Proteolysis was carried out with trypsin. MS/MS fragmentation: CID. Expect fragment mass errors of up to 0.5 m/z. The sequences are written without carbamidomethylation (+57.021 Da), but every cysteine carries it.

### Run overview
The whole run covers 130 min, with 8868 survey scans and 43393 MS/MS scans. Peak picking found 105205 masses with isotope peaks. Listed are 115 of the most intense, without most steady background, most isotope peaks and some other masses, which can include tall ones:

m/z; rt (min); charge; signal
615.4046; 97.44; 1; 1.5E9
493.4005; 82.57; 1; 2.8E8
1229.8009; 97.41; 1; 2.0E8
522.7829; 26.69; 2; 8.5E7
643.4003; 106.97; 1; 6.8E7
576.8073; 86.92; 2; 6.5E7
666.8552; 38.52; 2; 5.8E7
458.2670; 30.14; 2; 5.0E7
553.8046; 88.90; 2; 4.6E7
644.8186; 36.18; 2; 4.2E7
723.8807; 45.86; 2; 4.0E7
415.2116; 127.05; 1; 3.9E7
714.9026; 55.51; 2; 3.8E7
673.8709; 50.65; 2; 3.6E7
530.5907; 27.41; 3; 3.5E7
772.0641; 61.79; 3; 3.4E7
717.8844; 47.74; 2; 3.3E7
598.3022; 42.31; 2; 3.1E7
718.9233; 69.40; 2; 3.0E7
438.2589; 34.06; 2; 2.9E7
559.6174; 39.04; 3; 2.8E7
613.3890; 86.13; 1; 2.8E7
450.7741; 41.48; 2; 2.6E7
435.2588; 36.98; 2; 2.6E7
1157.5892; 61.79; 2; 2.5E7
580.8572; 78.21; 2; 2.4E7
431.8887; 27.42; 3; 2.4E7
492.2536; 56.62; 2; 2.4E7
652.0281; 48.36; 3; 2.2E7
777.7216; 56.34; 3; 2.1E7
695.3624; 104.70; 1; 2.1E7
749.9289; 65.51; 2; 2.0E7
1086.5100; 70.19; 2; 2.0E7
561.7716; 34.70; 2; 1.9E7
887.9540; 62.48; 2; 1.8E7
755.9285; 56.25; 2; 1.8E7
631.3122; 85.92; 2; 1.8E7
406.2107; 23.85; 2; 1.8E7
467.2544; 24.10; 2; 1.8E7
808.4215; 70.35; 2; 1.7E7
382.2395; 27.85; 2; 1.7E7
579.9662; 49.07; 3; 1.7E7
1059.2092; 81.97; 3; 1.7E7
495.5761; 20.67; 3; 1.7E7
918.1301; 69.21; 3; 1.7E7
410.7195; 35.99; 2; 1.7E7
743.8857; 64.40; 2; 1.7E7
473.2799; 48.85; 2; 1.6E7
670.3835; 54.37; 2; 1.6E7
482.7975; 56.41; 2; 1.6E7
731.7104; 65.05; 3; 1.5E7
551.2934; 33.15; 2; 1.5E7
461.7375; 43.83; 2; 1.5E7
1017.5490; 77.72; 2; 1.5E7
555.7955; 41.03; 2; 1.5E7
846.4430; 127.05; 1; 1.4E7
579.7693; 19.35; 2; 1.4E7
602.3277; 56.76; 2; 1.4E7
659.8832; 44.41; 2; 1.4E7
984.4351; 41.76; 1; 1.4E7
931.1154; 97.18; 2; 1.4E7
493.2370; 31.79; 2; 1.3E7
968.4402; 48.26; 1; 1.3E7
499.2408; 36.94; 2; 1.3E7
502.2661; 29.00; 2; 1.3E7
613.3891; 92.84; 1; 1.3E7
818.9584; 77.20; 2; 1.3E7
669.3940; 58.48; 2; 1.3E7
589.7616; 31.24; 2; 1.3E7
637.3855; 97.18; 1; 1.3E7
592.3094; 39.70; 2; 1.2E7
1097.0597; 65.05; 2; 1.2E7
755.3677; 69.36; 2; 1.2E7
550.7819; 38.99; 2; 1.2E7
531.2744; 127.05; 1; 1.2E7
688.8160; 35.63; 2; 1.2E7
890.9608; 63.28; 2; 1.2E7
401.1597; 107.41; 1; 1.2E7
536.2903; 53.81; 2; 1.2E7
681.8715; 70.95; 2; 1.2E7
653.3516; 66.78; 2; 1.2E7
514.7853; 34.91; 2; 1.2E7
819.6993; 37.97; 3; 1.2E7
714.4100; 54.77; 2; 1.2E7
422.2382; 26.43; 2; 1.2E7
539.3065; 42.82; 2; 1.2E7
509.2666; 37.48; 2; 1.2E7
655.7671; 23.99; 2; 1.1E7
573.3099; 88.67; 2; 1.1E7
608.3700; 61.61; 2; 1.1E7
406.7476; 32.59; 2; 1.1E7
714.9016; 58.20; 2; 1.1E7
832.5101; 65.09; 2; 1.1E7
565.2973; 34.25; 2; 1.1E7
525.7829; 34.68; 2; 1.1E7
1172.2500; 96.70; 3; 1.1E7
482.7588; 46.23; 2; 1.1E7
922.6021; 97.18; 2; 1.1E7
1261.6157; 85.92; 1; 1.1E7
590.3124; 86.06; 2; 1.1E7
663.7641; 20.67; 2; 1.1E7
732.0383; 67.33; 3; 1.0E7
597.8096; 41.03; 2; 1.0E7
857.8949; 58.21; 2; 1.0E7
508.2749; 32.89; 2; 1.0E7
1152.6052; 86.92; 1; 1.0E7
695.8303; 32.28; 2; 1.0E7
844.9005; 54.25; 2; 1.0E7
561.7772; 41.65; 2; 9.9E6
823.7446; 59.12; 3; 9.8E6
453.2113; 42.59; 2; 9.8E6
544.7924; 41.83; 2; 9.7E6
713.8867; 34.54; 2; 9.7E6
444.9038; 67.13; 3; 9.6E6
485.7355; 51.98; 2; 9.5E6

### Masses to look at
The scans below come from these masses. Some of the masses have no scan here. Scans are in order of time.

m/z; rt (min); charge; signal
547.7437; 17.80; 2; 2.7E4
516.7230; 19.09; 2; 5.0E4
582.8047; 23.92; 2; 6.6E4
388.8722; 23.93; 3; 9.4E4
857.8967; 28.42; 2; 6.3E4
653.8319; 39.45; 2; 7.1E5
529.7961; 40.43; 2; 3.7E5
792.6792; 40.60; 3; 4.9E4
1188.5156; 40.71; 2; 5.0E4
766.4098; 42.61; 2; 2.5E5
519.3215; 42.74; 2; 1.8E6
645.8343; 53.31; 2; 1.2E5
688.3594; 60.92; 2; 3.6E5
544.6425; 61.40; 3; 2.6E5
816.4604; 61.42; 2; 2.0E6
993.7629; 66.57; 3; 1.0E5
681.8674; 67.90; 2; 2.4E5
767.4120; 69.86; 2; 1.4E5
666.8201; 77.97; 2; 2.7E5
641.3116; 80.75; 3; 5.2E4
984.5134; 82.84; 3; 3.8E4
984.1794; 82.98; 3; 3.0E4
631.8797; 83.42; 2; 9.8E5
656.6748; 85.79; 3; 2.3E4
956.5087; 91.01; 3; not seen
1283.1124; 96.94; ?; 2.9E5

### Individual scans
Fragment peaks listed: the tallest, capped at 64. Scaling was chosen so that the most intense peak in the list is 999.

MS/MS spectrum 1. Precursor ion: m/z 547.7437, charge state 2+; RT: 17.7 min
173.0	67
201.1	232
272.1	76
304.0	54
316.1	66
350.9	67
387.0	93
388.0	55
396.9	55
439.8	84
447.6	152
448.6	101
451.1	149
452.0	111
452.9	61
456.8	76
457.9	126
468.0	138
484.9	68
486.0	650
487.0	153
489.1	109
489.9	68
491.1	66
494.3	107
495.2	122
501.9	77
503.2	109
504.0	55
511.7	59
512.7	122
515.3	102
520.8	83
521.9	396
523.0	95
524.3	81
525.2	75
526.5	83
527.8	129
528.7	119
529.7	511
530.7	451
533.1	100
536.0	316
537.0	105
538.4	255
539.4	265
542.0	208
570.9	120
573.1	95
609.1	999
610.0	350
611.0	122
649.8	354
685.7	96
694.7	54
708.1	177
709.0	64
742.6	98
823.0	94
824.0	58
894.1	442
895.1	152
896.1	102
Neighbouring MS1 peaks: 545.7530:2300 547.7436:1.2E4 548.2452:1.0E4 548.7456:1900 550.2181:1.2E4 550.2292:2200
Candidate peptides:
- AEADVSAM(ox)ER (99%)
Peak labels: y5 609.1 | b5 486.0 | y8 894.1 | y4 521.9 | y5 isotope 610.0 | b2 201.1 | y6 708.1 | b5 isotope 487.0 | y8++ 447.6 | y8 isotope 895.1 | y3 451.1 | b5-H2O 468.0 | b6 573.1 | y4 isotope 523.0 | y7 823.0 | b4 387.0 | b3 272.1 | a2 173.0 | y6 isotope 709.0 | y7 isotope 824.0 | y2 304.0

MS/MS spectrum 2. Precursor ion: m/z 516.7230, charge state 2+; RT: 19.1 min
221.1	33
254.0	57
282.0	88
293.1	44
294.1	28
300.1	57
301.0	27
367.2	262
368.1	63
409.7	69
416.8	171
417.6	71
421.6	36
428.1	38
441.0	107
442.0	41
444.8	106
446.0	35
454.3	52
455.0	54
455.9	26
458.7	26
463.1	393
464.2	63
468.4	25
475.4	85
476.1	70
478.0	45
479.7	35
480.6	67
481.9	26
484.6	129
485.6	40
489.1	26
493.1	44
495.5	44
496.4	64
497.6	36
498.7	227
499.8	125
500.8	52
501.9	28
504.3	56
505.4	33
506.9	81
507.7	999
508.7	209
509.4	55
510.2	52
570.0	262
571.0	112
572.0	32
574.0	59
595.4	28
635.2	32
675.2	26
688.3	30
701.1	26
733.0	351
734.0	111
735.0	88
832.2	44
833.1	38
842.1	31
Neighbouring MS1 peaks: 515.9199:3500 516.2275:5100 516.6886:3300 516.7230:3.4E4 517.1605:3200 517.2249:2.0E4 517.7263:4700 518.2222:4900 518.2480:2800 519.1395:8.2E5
Candidate peptides:
- EAVYEM(ox)M(ox)K (70%)
Peak labels: precursor-H2O++ 507.7 | b4 463.1 | y5 733.0 | y5++ 367.2 | y4 570.0 | y6++ 416.8 | y4 isotope 571.0 | y5 isotope 734.0 | y3 441.0 | b3-H2O 282.0 | b4 isotope 464.2 | b5-H2O 574.0 | b3 300.1 | y6 832.2 | y3 isotope 442.0

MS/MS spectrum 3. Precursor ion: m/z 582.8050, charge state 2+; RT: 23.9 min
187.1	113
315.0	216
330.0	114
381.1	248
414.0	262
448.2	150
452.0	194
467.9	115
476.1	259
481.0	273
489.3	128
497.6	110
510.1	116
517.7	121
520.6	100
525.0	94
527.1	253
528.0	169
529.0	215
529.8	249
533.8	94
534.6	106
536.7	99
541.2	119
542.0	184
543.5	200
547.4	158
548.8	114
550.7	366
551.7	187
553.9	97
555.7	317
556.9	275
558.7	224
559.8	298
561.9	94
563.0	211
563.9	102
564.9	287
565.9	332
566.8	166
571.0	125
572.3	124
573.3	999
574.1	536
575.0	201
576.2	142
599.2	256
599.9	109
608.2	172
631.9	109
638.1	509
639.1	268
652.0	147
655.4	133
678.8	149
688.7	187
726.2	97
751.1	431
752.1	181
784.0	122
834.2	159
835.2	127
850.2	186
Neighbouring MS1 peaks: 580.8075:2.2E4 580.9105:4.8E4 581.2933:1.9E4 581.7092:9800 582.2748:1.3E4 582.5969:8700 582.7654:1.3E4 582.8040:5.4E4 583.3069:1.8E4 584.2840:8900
Candidate peptides:
- DAQVLGEAPHK (99%)
Peak labels: precursor-H2O++ 573.3 | y6 638.1 | y7 751.1 | y6 isotope 639.1 | b4 414.0 | b5 527.1 | y3 381.1 | b3 315.0 | y4 452.0 | y8 850.2 | y7 isotope 752.1 | b2 187.1

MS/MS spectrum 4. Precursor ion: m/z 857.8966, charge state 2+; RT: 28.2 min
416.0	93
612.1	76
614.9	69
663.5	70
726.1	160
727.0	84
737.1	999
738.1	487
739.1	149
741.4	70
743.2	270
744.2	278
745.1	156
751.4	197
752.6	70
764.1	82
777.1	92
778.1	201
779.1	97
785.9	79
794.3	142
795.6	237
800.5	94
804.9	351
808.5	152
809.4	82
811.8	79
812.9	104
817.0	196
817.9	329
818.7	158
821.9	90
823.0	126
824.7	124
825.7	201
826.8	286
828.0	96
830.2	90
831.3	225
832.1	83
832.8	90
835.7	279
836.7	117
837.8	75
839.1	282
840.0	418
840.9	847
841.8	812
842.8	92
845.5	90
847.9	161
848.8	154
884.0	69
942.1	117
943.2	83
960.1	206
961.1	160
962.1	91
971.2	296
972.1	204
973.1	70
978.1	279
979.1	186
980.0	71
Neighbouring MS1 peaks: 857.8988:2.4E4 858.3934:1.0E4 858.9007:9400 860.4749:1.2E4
Candidate peptides:
- VDEAETVSM(ox)PPPPSDK (90%)
Peak labels: y7 737.1 | y7 isotope 738.1 | y9 971.2 | b9 978.1 | b7 744.2 | b8 831.3 | y9 isotope 972.1 | b9 isotope 979.1 | b7-H2O 726.1 | b7 isotope 745.1 | b7-H2O isotope 727.0 | b8 isotope 832.1 | y8 884.0

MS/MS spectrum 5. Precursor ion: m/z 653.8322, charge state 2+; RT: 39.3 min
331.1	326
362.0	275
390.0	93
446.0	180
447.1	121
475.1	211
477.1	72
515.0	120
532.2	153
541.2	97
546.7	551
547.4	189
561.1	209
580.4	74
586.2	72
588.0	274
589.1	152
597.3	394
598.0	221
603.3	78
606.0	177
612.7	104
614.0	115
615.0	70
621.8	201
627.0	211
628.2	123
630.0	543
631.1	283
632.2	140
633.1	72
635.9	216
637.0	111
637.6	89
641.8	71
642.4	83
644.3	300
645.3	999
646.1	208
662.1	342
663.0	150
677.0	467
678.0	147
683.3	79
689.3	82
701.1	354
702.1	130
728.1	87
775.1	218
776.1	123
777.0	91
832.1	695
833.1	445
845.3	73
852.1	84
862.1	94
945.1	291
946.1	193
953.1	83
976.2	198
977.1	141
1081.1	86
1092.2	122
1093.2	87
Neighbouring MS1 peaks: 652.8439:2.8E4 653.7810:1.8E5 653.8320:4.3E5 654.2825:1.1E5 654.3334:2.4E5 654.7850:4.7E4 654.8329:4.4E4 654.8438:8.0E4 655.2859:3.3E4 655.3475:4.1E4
Candidate peptides:
- LTM(ox)LGLTDDPSK (99%)
Peak labels: y8 832.1 | y10++ 546.7 | y8 isotope 833.1 | y11++ 597.3 | y6 662.1 | y3 331.1 | y9 945.1 | b3 362.0 | y7 775.1 | b4 475.1 | y5 561.1 | b9 976.2 | y9 isotope 946.1 | y4 446.0 | b5 532.2 | y6 isotope 663.0 | b9 isotope 977.1 | y7 isotope 776.1 | y10 1092.2 | y10 isotope 1093.2

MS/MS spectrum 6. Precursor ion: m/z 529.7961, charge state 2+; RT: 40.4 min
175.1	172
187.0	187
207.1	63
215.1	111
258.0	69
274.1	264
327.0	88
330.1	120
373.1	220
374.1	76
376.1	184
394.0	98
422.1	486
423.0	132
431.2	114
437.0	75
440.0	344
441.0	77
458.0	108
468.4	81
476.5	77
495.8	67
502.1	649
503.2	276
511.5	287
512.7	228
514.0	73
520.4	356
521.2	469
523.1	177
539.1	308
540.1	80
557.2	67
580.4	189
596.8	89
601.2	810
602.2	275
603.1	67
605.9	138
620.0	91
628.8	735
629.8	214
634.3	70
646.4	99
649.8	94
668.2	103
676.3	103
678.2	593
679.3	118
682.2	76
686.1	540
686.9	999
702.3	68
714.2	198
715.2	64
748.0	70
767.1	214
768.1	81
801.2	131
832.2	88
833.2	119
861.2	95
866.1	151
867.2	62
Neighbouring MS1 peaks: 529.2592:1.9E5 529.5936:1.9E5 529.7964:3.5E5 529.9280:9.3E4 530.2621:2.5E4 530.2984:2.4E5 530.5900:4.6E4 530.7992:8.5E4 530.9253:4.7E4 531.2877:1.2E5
Candidate peptides:
- EGASLVEVVR (99%)
Peak labels: y5 601.2 | y4 502.1 | b7 686.1 | precursor-H2O++ 520.4 | b5-H2O 440.0 | b6-H2O 539.1 | y4 isotope 503.2 | y5 isotope 602.2 | y2 274.1 | y3 373.1 | b8-H2O 767.1 | y6 714.2 | b2 187.0 | y1 175.1 | y7 801.2 | b5 458.0 | b7-H2O 668.2 | b4-H2O 327.0 | b8-H2O isotope 768.1 | b6-H2O isotope 540.1 | b5-H2O isotope 441.0 | y3 isotope 374.1 | b3 258.0 | b6 557.2 | y6 isotope 715.2

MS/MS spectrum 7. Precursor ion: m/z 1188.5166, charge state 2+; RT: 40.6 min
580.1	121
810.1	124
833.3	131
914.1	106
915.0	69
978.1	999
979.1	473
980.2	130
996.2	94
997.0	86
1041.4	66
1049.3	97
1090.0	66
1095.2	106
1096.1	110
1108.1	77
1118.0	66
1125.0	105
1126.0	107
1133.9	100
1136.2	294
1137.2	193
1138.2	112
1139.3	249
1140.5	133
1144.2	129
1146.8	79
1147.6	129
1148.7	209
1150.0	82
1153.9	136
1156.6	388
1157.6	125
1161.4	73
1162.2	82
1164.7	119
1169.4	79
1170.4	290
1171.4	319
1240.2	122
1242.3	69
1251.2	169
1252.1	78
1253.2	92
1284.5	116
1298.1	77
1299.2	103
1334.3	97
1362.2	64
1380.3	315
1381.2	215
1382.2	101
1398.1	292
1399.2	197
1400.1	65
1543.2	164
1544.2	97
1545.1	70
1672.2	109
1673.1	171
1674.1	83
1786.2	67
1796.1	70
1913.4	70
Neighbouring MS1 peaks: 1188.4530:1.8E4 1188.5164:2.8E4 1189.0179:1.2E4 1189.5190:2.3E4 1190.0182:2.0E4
Candidate peptides:
- M(ox)LSDGAIEYEDGTPATESQM(ox)AK (90%)
Peak labels: y9 978.1 | y9 isotope 979.1 | y13 1380.3 | y11 1136.2 | b13 1398.1 | y13 isotope 1381.2 | b13 isotope 1399.2 | y11 isotope 1137.2 | y12 1251.2 | y14 1543.2 | b8 833.3 | y7 810.1 | b11 1240.2 | y5 580.1 | b10 1125.0 | y14 isotope 1544.2 | y20-H2O++ 1049.3 | b9 996.2 | y12 isotope 1252.1 | b10-NH3 1108.1 | y18 1913.4 | y11-H2O 1118.0 | y13-H2O 1362.2

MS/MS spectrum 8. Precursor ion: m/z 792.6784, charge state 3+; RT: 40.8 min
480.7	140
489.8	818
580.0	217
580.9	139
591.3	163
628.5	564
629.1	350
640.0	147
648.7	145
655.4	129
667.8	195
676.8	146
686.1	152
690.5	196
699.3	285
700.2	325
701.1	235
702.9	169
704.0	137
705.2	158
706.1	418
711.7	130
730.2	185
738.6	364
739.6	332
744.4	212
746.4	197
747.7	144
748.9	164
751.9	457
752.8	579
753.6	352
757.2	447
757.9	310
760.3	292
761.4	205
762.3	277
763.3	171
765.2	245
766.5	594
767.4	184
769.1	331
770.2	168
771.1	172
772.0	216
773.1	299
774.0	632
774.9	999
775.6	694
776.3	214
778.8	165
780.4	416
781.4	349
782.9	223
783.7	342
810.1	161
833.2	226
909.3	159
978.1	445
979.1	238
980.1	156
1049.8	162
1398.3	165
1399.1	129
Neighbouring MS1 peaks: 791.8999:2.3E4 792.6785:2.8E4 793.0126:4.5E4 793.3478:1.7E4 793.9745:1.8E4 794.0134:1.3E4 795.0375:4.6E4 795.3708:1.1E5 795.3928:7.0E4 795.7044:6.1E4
Candidate peptides:
- M(ox)LSDGAIEYEDGTPATESQM(ox)AK (90%)
Peak labels: b15-H2O++ 774.9 | y9++ 489.8 | b15++ 783.7 | b13++ 700.2 | b8 833.2 | b6 591.3

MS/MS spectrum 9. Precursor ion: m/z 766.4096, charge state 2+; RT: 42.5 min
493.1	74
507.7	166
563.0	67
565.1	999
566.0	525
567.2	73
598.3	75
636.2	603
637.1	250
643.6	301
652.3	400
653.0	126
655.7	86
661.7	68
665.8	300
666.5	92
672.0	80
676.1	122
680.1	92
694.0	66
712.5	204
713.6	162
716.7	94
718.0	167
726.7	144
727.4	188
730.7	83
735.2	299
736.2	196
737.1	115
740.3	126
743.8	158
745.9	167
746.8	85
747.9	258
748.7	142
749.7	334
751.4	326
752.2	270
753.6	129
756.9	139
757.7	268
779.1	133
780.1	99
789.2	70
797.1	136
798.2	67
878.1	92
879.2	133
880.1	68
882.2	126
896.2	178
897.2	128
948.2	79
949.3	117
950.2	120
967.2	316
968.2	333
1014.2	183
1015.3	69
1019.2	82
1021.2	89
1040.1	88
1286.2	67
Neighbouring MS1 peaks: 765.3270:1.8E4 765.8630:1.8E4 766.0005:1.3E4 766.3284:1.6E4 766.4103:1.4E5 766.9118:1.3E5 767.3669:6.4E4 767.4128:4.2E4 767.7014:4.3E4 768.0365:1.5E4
Candidate peptides:
- EVLGGGANVVAPGYTK (85%)
Peak labels: y5 565.1 | y6 636.2 | y14++ 652.3 | y7 735.2 | y6 isotope 637.1 | b10 896.2 | b9 797.1 | b10 isotope 897.2 | b11-H2O 949.3 | b8-H2O 680.1 | b9 isotope 798.2

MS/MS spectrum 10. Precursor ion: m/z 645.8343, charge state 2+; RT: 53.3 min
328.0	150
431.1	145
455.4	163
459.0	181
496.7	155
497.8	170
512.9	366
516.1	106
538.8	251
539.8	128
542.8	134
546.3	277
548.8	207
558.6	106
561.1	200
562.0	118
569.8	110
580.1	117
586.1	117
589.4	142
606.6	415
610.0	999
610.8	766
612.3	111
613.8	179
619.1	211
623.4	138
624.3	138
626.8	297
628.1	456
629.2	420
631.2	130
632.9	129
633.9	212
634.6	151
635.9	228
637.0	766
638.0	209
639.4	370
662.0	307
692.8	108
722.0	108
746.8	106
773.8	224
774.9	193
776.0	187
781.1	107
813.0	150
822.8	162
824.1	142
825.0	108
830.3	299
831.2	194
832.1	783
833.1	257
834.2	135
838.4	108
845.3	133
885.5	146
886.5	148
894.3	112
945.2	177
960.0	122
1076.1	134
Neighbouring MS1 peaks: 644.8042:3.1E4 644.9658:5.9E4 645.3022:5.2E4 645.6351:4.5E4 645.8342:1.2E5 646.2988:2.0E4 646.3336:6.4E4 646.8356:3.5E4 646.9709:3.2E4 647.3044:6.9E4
Relative to scan 5, this peptide measures about 16.00 Da lighter. The peaks in common include that scan's y5, y6, y8 and y9. Moved by the same mass, divided by the ion's charge: that scan's b4 to 459.0, b5 to 516.1, y10++ to 538.8.
Candidate peptides:
- LTMLGLTDDPSK (99%)
Peak labels: y8 832.1 | precursor-H2O++ 637.0 | y6 662.0 | y8 isotope 833.1 | y10++ 538.8 | y5 561.1 | b4 459.0 | y9 945.2 | b3-H2O 328.0 | a4 431.1 | b5 516.1

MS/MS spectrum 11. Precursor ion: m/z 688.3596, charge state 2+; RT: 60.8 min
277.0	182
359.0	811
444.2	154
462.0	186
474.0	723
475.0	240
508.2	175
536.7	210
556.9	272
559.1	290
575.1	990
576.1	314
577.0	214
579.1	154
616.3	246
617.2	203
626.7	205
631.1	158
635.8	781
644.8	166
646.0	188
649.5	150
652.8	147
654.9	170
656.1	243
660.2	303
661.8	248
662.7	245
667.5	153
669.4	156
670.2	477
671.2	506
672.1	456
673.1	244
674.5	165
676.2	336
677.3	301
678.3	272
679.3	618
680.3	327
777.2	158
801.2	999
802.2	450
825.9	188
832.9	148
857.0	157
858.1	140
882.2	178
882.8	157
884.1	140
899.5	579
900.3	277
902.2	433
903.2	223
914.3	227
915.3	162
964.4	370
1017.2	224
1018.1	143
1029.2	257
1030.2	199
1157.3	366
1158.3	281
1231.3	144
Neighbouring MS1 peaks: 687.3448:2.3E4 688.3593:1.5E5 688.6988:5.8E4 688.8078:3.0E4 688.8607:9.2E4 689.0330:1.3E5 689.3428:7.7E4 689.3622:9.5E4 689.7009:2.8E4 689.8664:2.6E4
Candidate peptides:
- AFGADLILTDPDK (99%)
Peak labels: y7 801.2 | y5 or b6 575.1 | y3 359.0 | y4 474.0 | precursor-H2O++ 679.3 | y7 isotope 802.2 | b9 902.2 | y11 1157.3 | y11 isotope 1158.3 | y9 1029.2 | y4 isotope 475.0 | y8 914.3 | b10 1017.2 | b9 isotope 903.2 | y9 isotope 1030.2 | b5 462.0 | y8 isotope 915.3 | y11++ 579.1 | y12++ 652.8 | b10 isotope 1018.1

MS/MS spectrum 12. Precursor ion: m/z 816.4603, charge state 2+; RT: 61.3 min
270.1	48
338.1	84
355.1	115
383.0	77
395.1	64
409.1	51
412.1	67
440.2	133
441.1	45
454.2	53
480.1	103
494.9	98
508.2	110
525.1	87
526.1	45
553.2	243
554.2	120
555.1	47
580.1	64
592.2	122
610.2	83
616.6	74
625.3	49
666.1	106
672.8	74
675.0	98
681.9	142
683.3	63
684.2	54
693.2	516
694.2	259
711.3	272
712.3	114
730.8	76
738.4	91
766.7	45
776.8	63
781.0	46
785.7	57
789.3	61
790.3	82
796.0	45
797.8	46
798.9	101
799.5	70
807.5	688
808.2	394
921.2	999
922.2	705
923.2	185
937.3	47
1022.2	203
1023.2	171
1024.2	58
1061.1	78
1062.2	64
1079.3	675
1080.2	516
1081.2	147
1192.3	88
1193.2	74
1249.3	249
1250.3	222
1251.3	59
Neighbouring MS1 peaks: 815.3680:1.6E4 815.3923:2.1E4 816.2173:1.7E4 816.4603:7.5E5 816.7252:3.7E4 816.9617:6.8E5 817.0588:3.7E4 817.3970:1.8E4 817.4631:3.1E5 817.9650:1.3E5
Candidate peptides:
- VGLIGLGTPSASVAAYR (99%)
Peak labels: y9 921.2 | y9 isotope 922.2 | precursor-H2O++ 807.5 | y11 1079.3 | b8-H2O 693.2 | y11 isotope 1080.2 | b9 808.2 | b8 711.3 | b8-H2O isotope 694.2 | y13 1249.3 | b6 553.2 | y13 isotope 1250.3 | y10 1022.2 | y14++ 681.9 | b5 440.2 | b7-H2O 592.2 | a4 355.1 | b8 isotope 712.3 | y6 666.1 | y4 480.1 | y15++ 738.4 | y12 1192.3 | a6 525.1 | y2 338.1 | b7 610.2 | b9-H2O 790.3 | b4 383.0 | y12 isotope 1193.2 | a5 412.1 | a8 683.3 | y3 409.1 | y13++ 625.3 | b3 270.1 | y16++ 766.7 | b5 isotope 441.1

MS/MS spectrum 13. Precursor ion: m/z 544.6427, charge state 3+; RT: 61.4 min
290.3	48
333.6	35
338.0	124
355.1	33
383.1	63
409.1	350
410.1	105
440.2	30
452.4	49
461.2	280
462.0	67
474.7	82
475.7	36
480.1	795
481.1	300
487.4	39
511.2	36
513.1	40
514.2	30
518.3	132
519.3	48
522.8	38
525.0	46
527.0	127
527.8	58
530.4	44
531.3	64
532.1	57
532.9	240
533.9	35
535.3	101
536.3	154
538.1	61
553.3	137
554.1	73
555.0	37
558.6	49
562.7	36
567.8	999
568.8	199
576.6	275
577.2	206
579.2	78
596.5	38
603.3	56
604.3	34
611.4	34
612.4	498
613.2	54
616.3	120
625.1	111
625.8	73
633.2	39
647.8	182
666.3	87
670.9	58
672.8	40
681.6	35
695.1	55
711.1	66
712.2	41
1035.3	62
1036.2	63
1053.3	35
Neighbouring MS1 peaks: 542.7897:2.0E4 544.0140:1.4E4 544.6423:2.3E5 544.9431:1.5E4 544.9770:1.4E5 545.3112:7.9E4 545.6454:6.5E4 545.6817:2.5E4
The same neutral mass as scan 12, at another charge and at about the same time. Recurring here: that scan's b4, b5, b6, y2, y3, y4, y6 and y13++.
Candidate peptides:
- VGLIGLGTPSASVAAYR (99%)
Peak labels: b13-H2O++ 567.8 | y4 480.1 | b14++ 612.4 | y3 409.1 | y4 isotope 481.1 | y9++ 461.2 | b13++ 576.6 | b15++ 647.8 | b6-NH3 536.3 | b6 553.3 | b12-H2O++ 518.3 | y2 338.0 | y13-H2O++ 616.3 | y13++ 625.1 | y3 isotope 410.1 | b6-H2O 535.3 | y6 666.3 | b11-H2O++ 474.7 | y5 579.2 | b4 383.1 | b5 440.2

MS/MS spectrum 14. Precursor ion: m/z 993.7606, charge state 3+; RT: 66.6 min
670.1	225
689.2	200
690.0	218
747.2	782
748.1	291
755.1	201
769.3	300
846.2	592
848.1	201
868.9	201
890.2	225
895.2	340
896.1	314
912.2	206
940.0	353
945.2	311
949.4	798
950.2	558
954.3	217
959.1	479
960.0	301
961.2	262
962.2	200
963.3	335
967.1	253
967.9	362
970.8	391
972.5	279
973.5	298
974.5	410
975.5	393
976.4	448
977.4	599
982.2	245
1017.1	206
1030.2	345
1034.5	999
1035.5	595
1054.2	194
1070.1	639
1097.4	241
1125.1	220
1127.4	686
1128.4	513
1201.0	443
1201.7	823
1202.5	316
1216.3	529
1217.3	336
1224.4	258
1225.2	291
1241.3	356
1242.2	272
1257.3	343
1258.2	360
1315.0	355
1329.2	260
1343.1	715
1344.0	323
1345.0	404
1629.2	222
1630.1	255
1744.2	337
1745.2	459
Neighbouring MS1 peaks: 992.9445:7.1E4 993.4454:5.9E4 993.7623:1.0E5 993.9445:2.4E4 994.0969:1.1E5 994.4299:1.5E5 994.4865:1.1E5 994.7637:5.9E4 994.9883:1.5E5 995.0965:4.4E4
Candidate peptides:
- FFGNLM(ox)DAGLCSICGEESFGTGSDHVR (99%)
Peak labels: y19++ 1034.5 | y17++ 949.4 | y25++ 1343.1 | y21++ 1127.4 | y20++ 1070.1 | y22++ 1201.0 | y24++ 1315.0 | b16++ 895.2 | y14++ 769.3 | b11-H2O 1224.4 | y6 670.1 | b8 912.2 | y13++ 689.2

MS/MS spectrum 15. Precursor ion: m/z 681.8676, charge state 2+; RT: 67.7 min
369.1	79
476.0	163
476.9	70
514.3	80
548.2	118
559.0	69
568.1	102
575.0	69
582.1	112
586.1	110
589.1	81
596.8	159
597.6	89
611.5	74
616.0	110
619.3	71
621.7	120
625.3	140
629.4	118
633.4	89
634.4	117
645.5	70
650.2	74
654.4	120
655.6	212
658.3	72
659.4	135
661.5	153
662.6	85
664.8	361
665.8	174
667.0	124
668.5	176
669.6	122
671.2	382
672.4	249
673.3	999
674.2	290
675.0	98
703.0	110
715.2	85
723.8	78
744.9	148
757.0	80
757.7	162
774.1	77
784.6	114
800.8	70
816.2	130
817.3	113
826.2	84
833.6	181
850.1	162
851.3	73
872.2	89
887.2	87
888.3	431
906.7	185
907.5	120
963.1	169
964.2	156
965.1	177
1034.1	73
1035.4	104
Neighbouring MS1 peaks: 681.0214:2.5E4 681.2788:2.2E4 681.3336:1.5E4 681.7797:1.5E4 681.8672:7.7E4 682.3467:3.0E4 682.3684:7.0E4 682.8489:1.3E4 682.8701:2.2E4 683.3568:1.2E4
Candidate peptides:
- GLSAAFNLIEEAK (98%)
Peak labels: y8 963.1 | y4 476.0 | y11++ 596.8 | y7 816.2 | b9 887.2 | y5 589.1 | b8 774.1 | y4 isotope 476.9

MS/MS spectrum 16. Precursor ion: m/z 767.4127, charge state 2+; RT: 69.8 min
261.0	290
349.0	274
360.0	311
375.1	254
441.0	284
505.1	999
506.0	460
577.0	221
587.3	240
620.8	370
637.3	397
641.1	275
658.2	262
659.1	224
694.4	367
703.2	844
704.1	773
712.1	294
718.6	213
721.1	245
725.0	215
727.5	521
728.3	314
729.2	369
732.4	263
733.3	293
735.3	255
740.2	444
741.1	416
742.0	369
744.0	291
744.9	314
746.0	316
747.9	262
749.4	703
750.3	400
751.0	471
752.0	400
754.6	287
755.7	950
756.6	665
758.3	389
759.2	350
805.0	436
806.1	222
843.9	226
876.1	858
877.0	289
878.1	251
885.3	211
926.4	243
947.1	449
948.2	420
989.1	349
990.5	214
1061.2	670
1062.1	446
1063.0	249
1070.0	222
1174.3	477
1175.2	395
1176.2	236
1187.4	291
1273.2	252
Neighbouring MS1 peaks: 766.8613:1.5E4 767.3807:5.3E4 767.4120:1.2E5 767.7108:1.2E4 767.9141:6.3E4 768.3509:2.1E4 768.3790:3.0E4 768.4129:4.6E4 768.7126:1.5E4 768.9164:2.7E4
Candidate peptides:
- FLVLNAADLDIDSK (99%)
Peak labels: y8 876.1 | y10 1061.2 | y11 1174.3 | y9 947.1 | y10 isotope 1062.1 | y7 805.0 | y12++ 637.3 | y11 isotope 1175.2 | precursor-H2O++ 758.3 | b7 729.2 | b3 360.0 | b7-NH3 712.1 | y8 isotope 877.0 | b6-NH3 641.1 | y3 349.0 | b6 658.2 | y12 1273.2 | y7 isotope 806.1 | y5 577.0

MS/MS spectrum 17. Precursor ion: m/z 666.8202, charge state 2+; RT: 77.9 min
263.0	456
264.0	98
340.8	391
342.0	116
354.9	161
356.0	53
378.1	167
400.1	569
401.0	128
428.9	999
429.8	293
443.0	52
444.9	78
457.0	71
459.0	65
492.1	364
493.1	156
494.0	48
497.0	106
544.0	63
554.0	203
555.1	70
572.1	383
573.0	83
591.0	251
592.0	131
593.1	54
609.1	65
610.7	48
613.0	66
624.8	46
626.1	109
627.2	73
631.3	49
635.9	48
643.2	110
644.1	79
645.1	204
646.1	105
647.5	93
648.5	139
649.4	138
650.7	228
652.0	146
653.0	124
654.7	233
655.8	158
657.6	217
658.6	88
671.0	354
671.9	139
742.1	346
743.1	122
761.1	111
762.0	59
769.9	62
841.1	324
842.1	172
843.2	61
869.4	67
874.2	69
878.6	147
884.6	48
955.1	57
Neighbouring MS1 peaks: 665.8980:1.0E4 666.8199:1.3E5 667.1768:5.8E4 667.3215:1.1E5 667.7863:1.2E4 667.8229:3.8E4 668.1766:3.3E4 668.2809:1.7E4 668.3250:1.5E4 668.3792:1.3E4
Candidate peptides:
- DDVELVAVNDPF (99%)
Peak labels: y2 263.0 | b5 572.1 | y4 492.1 | b6 671.0 | b7 742.1 | b8 841.1 | y5 591.0 | precursor-H2O++ 657.6 | y6-NH3 645.1 | b5-H2O 554.0 | b8 isotope 842.1 | y3 378.1 | y4 isotope 493.1 | b6 isotope 671.9 | y5 isotope 592.0 | b7 isotope 743.1 | y7 761.1 | y6-NH3 isotope 646.1 | b5 isotope 573.0 | b5-H2O isotope 555.1 | y8 874.2 | b4 459.0 | a5 544.0 | y7 isotope 762.0 | b9 955.1

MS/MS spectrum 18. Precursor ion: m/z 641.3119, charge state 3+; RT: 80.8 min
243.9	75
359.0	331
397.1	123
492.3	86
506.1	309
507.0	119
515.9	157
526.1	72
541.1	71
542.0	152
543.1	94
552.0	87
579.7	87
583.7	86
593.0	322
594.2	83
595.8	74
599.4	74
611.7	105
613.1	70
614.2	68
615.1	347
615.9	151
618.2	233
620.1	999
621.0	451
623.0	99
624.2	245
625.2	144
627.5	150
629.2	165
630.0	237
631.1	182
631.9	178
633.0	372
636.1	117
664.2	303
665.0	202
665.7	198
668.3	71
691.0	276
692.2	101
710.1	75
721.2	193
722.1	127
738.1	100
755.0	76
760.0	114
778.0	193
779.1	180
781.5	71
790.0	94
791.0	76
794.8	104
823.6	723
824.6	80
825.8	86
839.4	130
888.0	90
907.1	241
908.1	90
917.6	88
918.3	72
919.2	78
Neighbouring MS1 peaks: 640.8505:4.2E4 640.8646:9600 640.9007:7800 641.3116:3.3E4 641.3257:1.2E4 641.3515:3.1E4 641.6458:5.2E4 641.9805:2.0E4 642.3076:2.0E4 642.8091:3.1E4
Candidate peptides:
- M(ox)EGFLVFDFYHLYPK (90%)
Peak labels: y13++ 823.6 | y9++ 615.1 | y8++ 542.0 | y12++ 794.8 | y14++ 888.0 | b9++ 552.0

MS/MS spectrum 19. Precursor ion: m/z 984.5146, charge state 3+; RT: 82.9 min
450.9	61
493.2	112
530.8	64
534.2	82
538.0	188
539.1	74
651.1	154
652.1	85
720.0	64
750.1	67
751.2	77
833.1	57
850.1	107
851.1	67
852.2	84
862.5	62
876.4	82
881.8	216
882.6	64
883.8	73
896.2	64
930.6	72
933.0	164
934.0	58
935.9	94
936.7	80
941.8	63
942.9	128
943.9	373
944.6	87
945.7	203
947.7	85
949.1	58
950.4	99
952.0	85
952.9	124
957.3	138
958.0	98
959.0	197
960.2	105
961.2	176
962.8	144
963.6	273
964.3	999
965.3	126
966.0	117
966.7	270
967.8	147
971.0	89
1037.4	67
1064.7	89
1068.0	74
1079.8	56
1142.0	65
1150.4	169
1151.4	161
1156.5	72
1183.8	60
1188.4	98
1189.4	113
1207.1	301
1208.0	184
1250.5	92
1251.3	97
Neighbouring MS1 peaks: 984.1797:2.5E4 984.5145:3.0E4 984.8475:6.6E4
Candidate peptides:
- HLANILTLLAQPVEGEGDESLVLSM(ox)ER isolated at M+1 (90%)
Peak labels: b23++ 1207.1 | y16++ 881.8 | y8 950.4 | b24++ 1250.5 | b8 876.4 | b10++ 530.8

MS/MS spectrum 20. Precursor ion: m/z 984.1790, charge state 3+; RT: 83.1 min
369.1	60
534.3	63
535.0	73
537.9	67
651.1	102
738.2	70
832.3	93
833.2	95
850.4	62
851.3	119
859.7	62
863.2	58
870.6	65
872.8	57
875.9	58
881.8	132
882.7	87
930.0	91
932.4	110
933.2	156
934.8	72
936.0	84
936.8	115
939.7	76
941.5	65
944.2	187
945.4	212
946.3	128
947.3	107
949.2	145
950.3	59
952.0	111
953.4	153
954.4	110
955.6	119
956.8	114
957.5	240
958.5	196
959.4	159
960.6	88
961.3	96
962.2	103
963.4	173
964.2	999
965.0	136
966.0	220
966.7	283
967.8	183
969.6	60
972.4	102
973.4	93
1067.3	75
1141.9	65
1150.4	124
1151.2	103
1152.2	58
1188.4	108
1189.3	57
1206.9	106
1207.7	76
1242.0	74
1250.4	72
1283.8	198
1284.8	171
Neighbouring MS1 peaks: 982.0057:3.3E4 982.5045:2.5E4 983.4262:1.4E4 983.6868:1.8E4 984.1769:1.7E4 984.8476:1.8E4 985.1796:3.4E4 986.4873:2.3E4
Candidate peptides:
- HLANILTLLAQPVEGEGDESLVLSM(ox)ER (90%)
Peak labels: y16++ 881.8 | y18-H2O++ or b9-NH3 972.4 | y5 651.1 | y15++ 833.2 | b16++ 850.4

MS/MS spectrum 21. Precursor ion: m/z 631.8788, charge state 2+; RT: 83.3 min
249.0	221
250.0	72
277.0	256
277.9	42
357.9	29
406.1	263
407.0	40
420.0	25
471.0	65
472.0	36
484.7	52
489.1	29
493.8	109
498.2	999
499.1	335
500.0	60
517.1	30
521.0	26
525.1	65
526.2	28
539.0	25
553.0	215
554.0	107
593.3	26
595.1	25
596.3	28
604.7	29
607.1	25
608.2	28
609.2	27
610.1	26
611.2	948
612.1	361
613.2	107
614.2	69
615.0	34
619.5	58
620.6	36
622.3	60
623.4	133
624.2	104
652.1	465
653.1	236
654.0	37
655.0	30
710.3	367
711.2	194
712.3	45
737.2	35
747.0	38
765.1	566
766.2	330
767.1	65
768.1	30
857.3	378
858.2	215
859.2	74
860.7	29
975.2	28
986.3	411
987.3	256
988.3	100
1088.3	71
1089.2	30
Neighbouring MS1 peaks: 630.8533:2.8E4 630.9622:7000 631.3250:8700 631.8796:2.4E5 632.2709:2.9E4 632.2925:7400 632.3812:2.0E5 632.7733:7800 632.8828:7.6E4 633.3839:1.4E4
Candidate peptides:
- YLEFVLPLIR (99%)
Peak labels: y4 498.2 | y5 611.2 | b6 765.1 | b5 652.1 | y8 986.3 | y7 857.3 | y6 710.3 | y5 isotope 612.1 | y4 isotope 499.1 | b6 isotope 766.2 | b3 406.1 | b2 277.0 | y8 isotope 987.3 | b5 isotope 653.1 | a2 249.0 | y7 isotope 858.2 | b4 553.0 | y6 isotope 711.2 | y8++ 493.8 | a4 525.1 | b3 isotope 407.0 | a6 737.2 | y5-H2O 593.3

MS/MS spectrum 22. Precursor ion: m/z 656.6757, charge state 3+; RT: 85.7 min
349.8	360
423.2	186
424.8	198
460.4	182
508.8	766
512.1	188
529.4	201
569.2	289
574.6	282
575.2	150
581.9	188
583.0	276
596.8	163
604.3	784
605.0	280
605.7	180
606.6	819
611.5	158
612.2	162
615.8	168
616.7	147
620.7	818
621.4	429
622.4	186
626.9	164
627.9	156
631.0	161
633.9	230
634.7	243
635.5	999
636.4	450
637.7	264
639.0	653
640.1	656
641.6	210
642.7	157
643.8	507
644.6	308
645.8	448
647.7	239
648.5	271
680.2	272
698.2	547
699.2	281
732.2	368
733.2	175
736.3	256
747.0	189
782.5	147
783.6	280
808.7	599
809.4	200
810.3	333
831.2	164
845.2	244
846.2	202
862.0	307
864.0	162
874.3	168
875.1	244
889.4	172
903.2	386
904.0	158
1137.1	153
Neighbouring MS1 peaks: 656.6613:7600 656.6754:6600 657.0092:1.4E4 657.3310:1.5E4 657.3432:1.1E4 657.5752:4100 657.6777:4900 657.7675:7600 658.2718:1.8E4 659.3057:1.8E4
Candidate peptides:
- YGEM(ox)IWDLLVAGFRPGK (90%)
Peak labels: y5 604.3 | y16++ 903.2 | y7 732.2 | b3 349.8 | y14++ 810.3 | b9++ 569.2 | y12++ 680.2 | y13++ 736.3 | y10++ 529.4 | y7 isotope 733.2 | y8 831.2

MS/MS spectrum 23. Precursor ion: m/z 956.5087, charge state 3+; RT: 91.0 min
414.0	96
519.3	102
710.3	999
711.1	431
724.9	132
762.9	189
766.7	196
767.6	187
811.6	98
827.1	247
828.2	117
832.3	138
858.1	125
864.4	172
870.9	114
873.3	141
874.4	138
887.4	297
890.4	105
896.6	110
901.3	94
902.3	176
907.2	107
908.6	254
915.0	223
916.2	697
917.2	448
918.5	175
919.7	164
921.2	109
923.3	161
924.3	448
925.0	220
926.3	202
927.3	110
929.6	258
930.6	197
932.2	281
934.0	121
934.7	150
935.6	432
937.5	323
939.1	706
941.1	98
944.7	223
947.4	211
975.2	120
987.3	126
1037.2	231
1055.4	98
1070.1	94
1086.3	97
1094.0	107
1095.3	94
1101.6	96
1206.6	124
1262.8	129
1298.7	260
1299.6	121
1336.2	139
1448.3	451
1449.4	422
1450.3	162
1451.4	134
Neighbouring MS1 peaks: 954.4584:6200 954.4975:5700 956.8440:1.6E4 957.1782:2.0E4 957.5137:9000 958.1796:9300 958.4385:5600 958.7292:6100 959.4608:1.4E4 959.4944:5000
Candidate peptides:
- GYVAEIFGTHFLLPDLGPIGAN(deam)GLAAPR (35%)
Peak labels: y15++ 710.3 | b17++ 916.2 | b13 1448.3 | b13 isotope 1449.4 | y27+++ 937.5 | b16++ 887.4 | b26++ 1298.7 | y9 827.1 | y11 1037.2 | y16++ 766.7 | y10-NH3 923.3 | b25++ 1262.8 | y9 isotope 828.2 | y18++ 896.6 | y11++ 519.3 | y4 414.0

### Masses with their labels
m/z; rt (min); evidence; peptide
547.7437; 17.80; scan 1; AEADVSAM(ox)ER
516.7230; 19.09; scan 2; EAVYEM(ox)M(ox)K (uncertain)
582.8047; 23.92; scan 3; DAQVLGEAPHK
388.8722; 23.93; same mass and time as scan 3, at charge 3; DAQVLGEAPHK
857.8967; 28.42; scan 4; VDEAETVSM(ox)PPPPSDK
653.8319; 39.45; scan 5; LTM(ox)LGLTDDPSK
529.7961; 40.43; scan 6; EGASLVEVVR
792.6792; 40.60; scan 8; M(ox)LSDGAIEYEDGTPATESQM(ox)AK
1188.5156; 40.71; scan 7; M(ox)LSDGAIEYEDGTPATESQM(ox)AK
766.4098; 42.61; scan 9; EVLGGGANVVAPGYTK
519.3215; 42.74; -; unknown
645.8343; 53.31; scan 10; LTMLGLTDDPSK
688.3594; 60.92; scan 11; AFGADLILTDPDK
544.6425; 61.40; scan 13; VGLIGLGTPSASVAAYR
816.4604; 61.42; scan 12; VGLIGLGTPSASVAAYR
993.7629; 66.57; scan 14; FFGNLM(ox)DAGLCSICGEESFGTGSDHVR
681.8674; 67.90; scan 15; GLSAAFNLIEEAK
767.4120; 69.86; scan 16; FLVLNAADLDIDSK
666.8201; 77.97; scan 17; DDVELVAVNDPF
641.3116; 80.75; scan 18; M(ox)EGFLVFDFYHLYPK
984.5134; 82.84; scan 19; HLANILTLLAQPVEGEGDESLVLSM(ox)ER isolated at M+1
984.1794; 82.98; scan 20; HLANILTLLAQPVEGEGDESLVLSM(ox)ER
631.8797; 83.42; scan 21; YLEFVLPLIR
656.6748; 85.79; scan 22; YGEM(ox)IWDLLVAGFRPGK
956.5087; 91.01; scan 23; GYVAEIFGTHFLLPDLGPIGAN(deam)GLAAPR (only a guess)
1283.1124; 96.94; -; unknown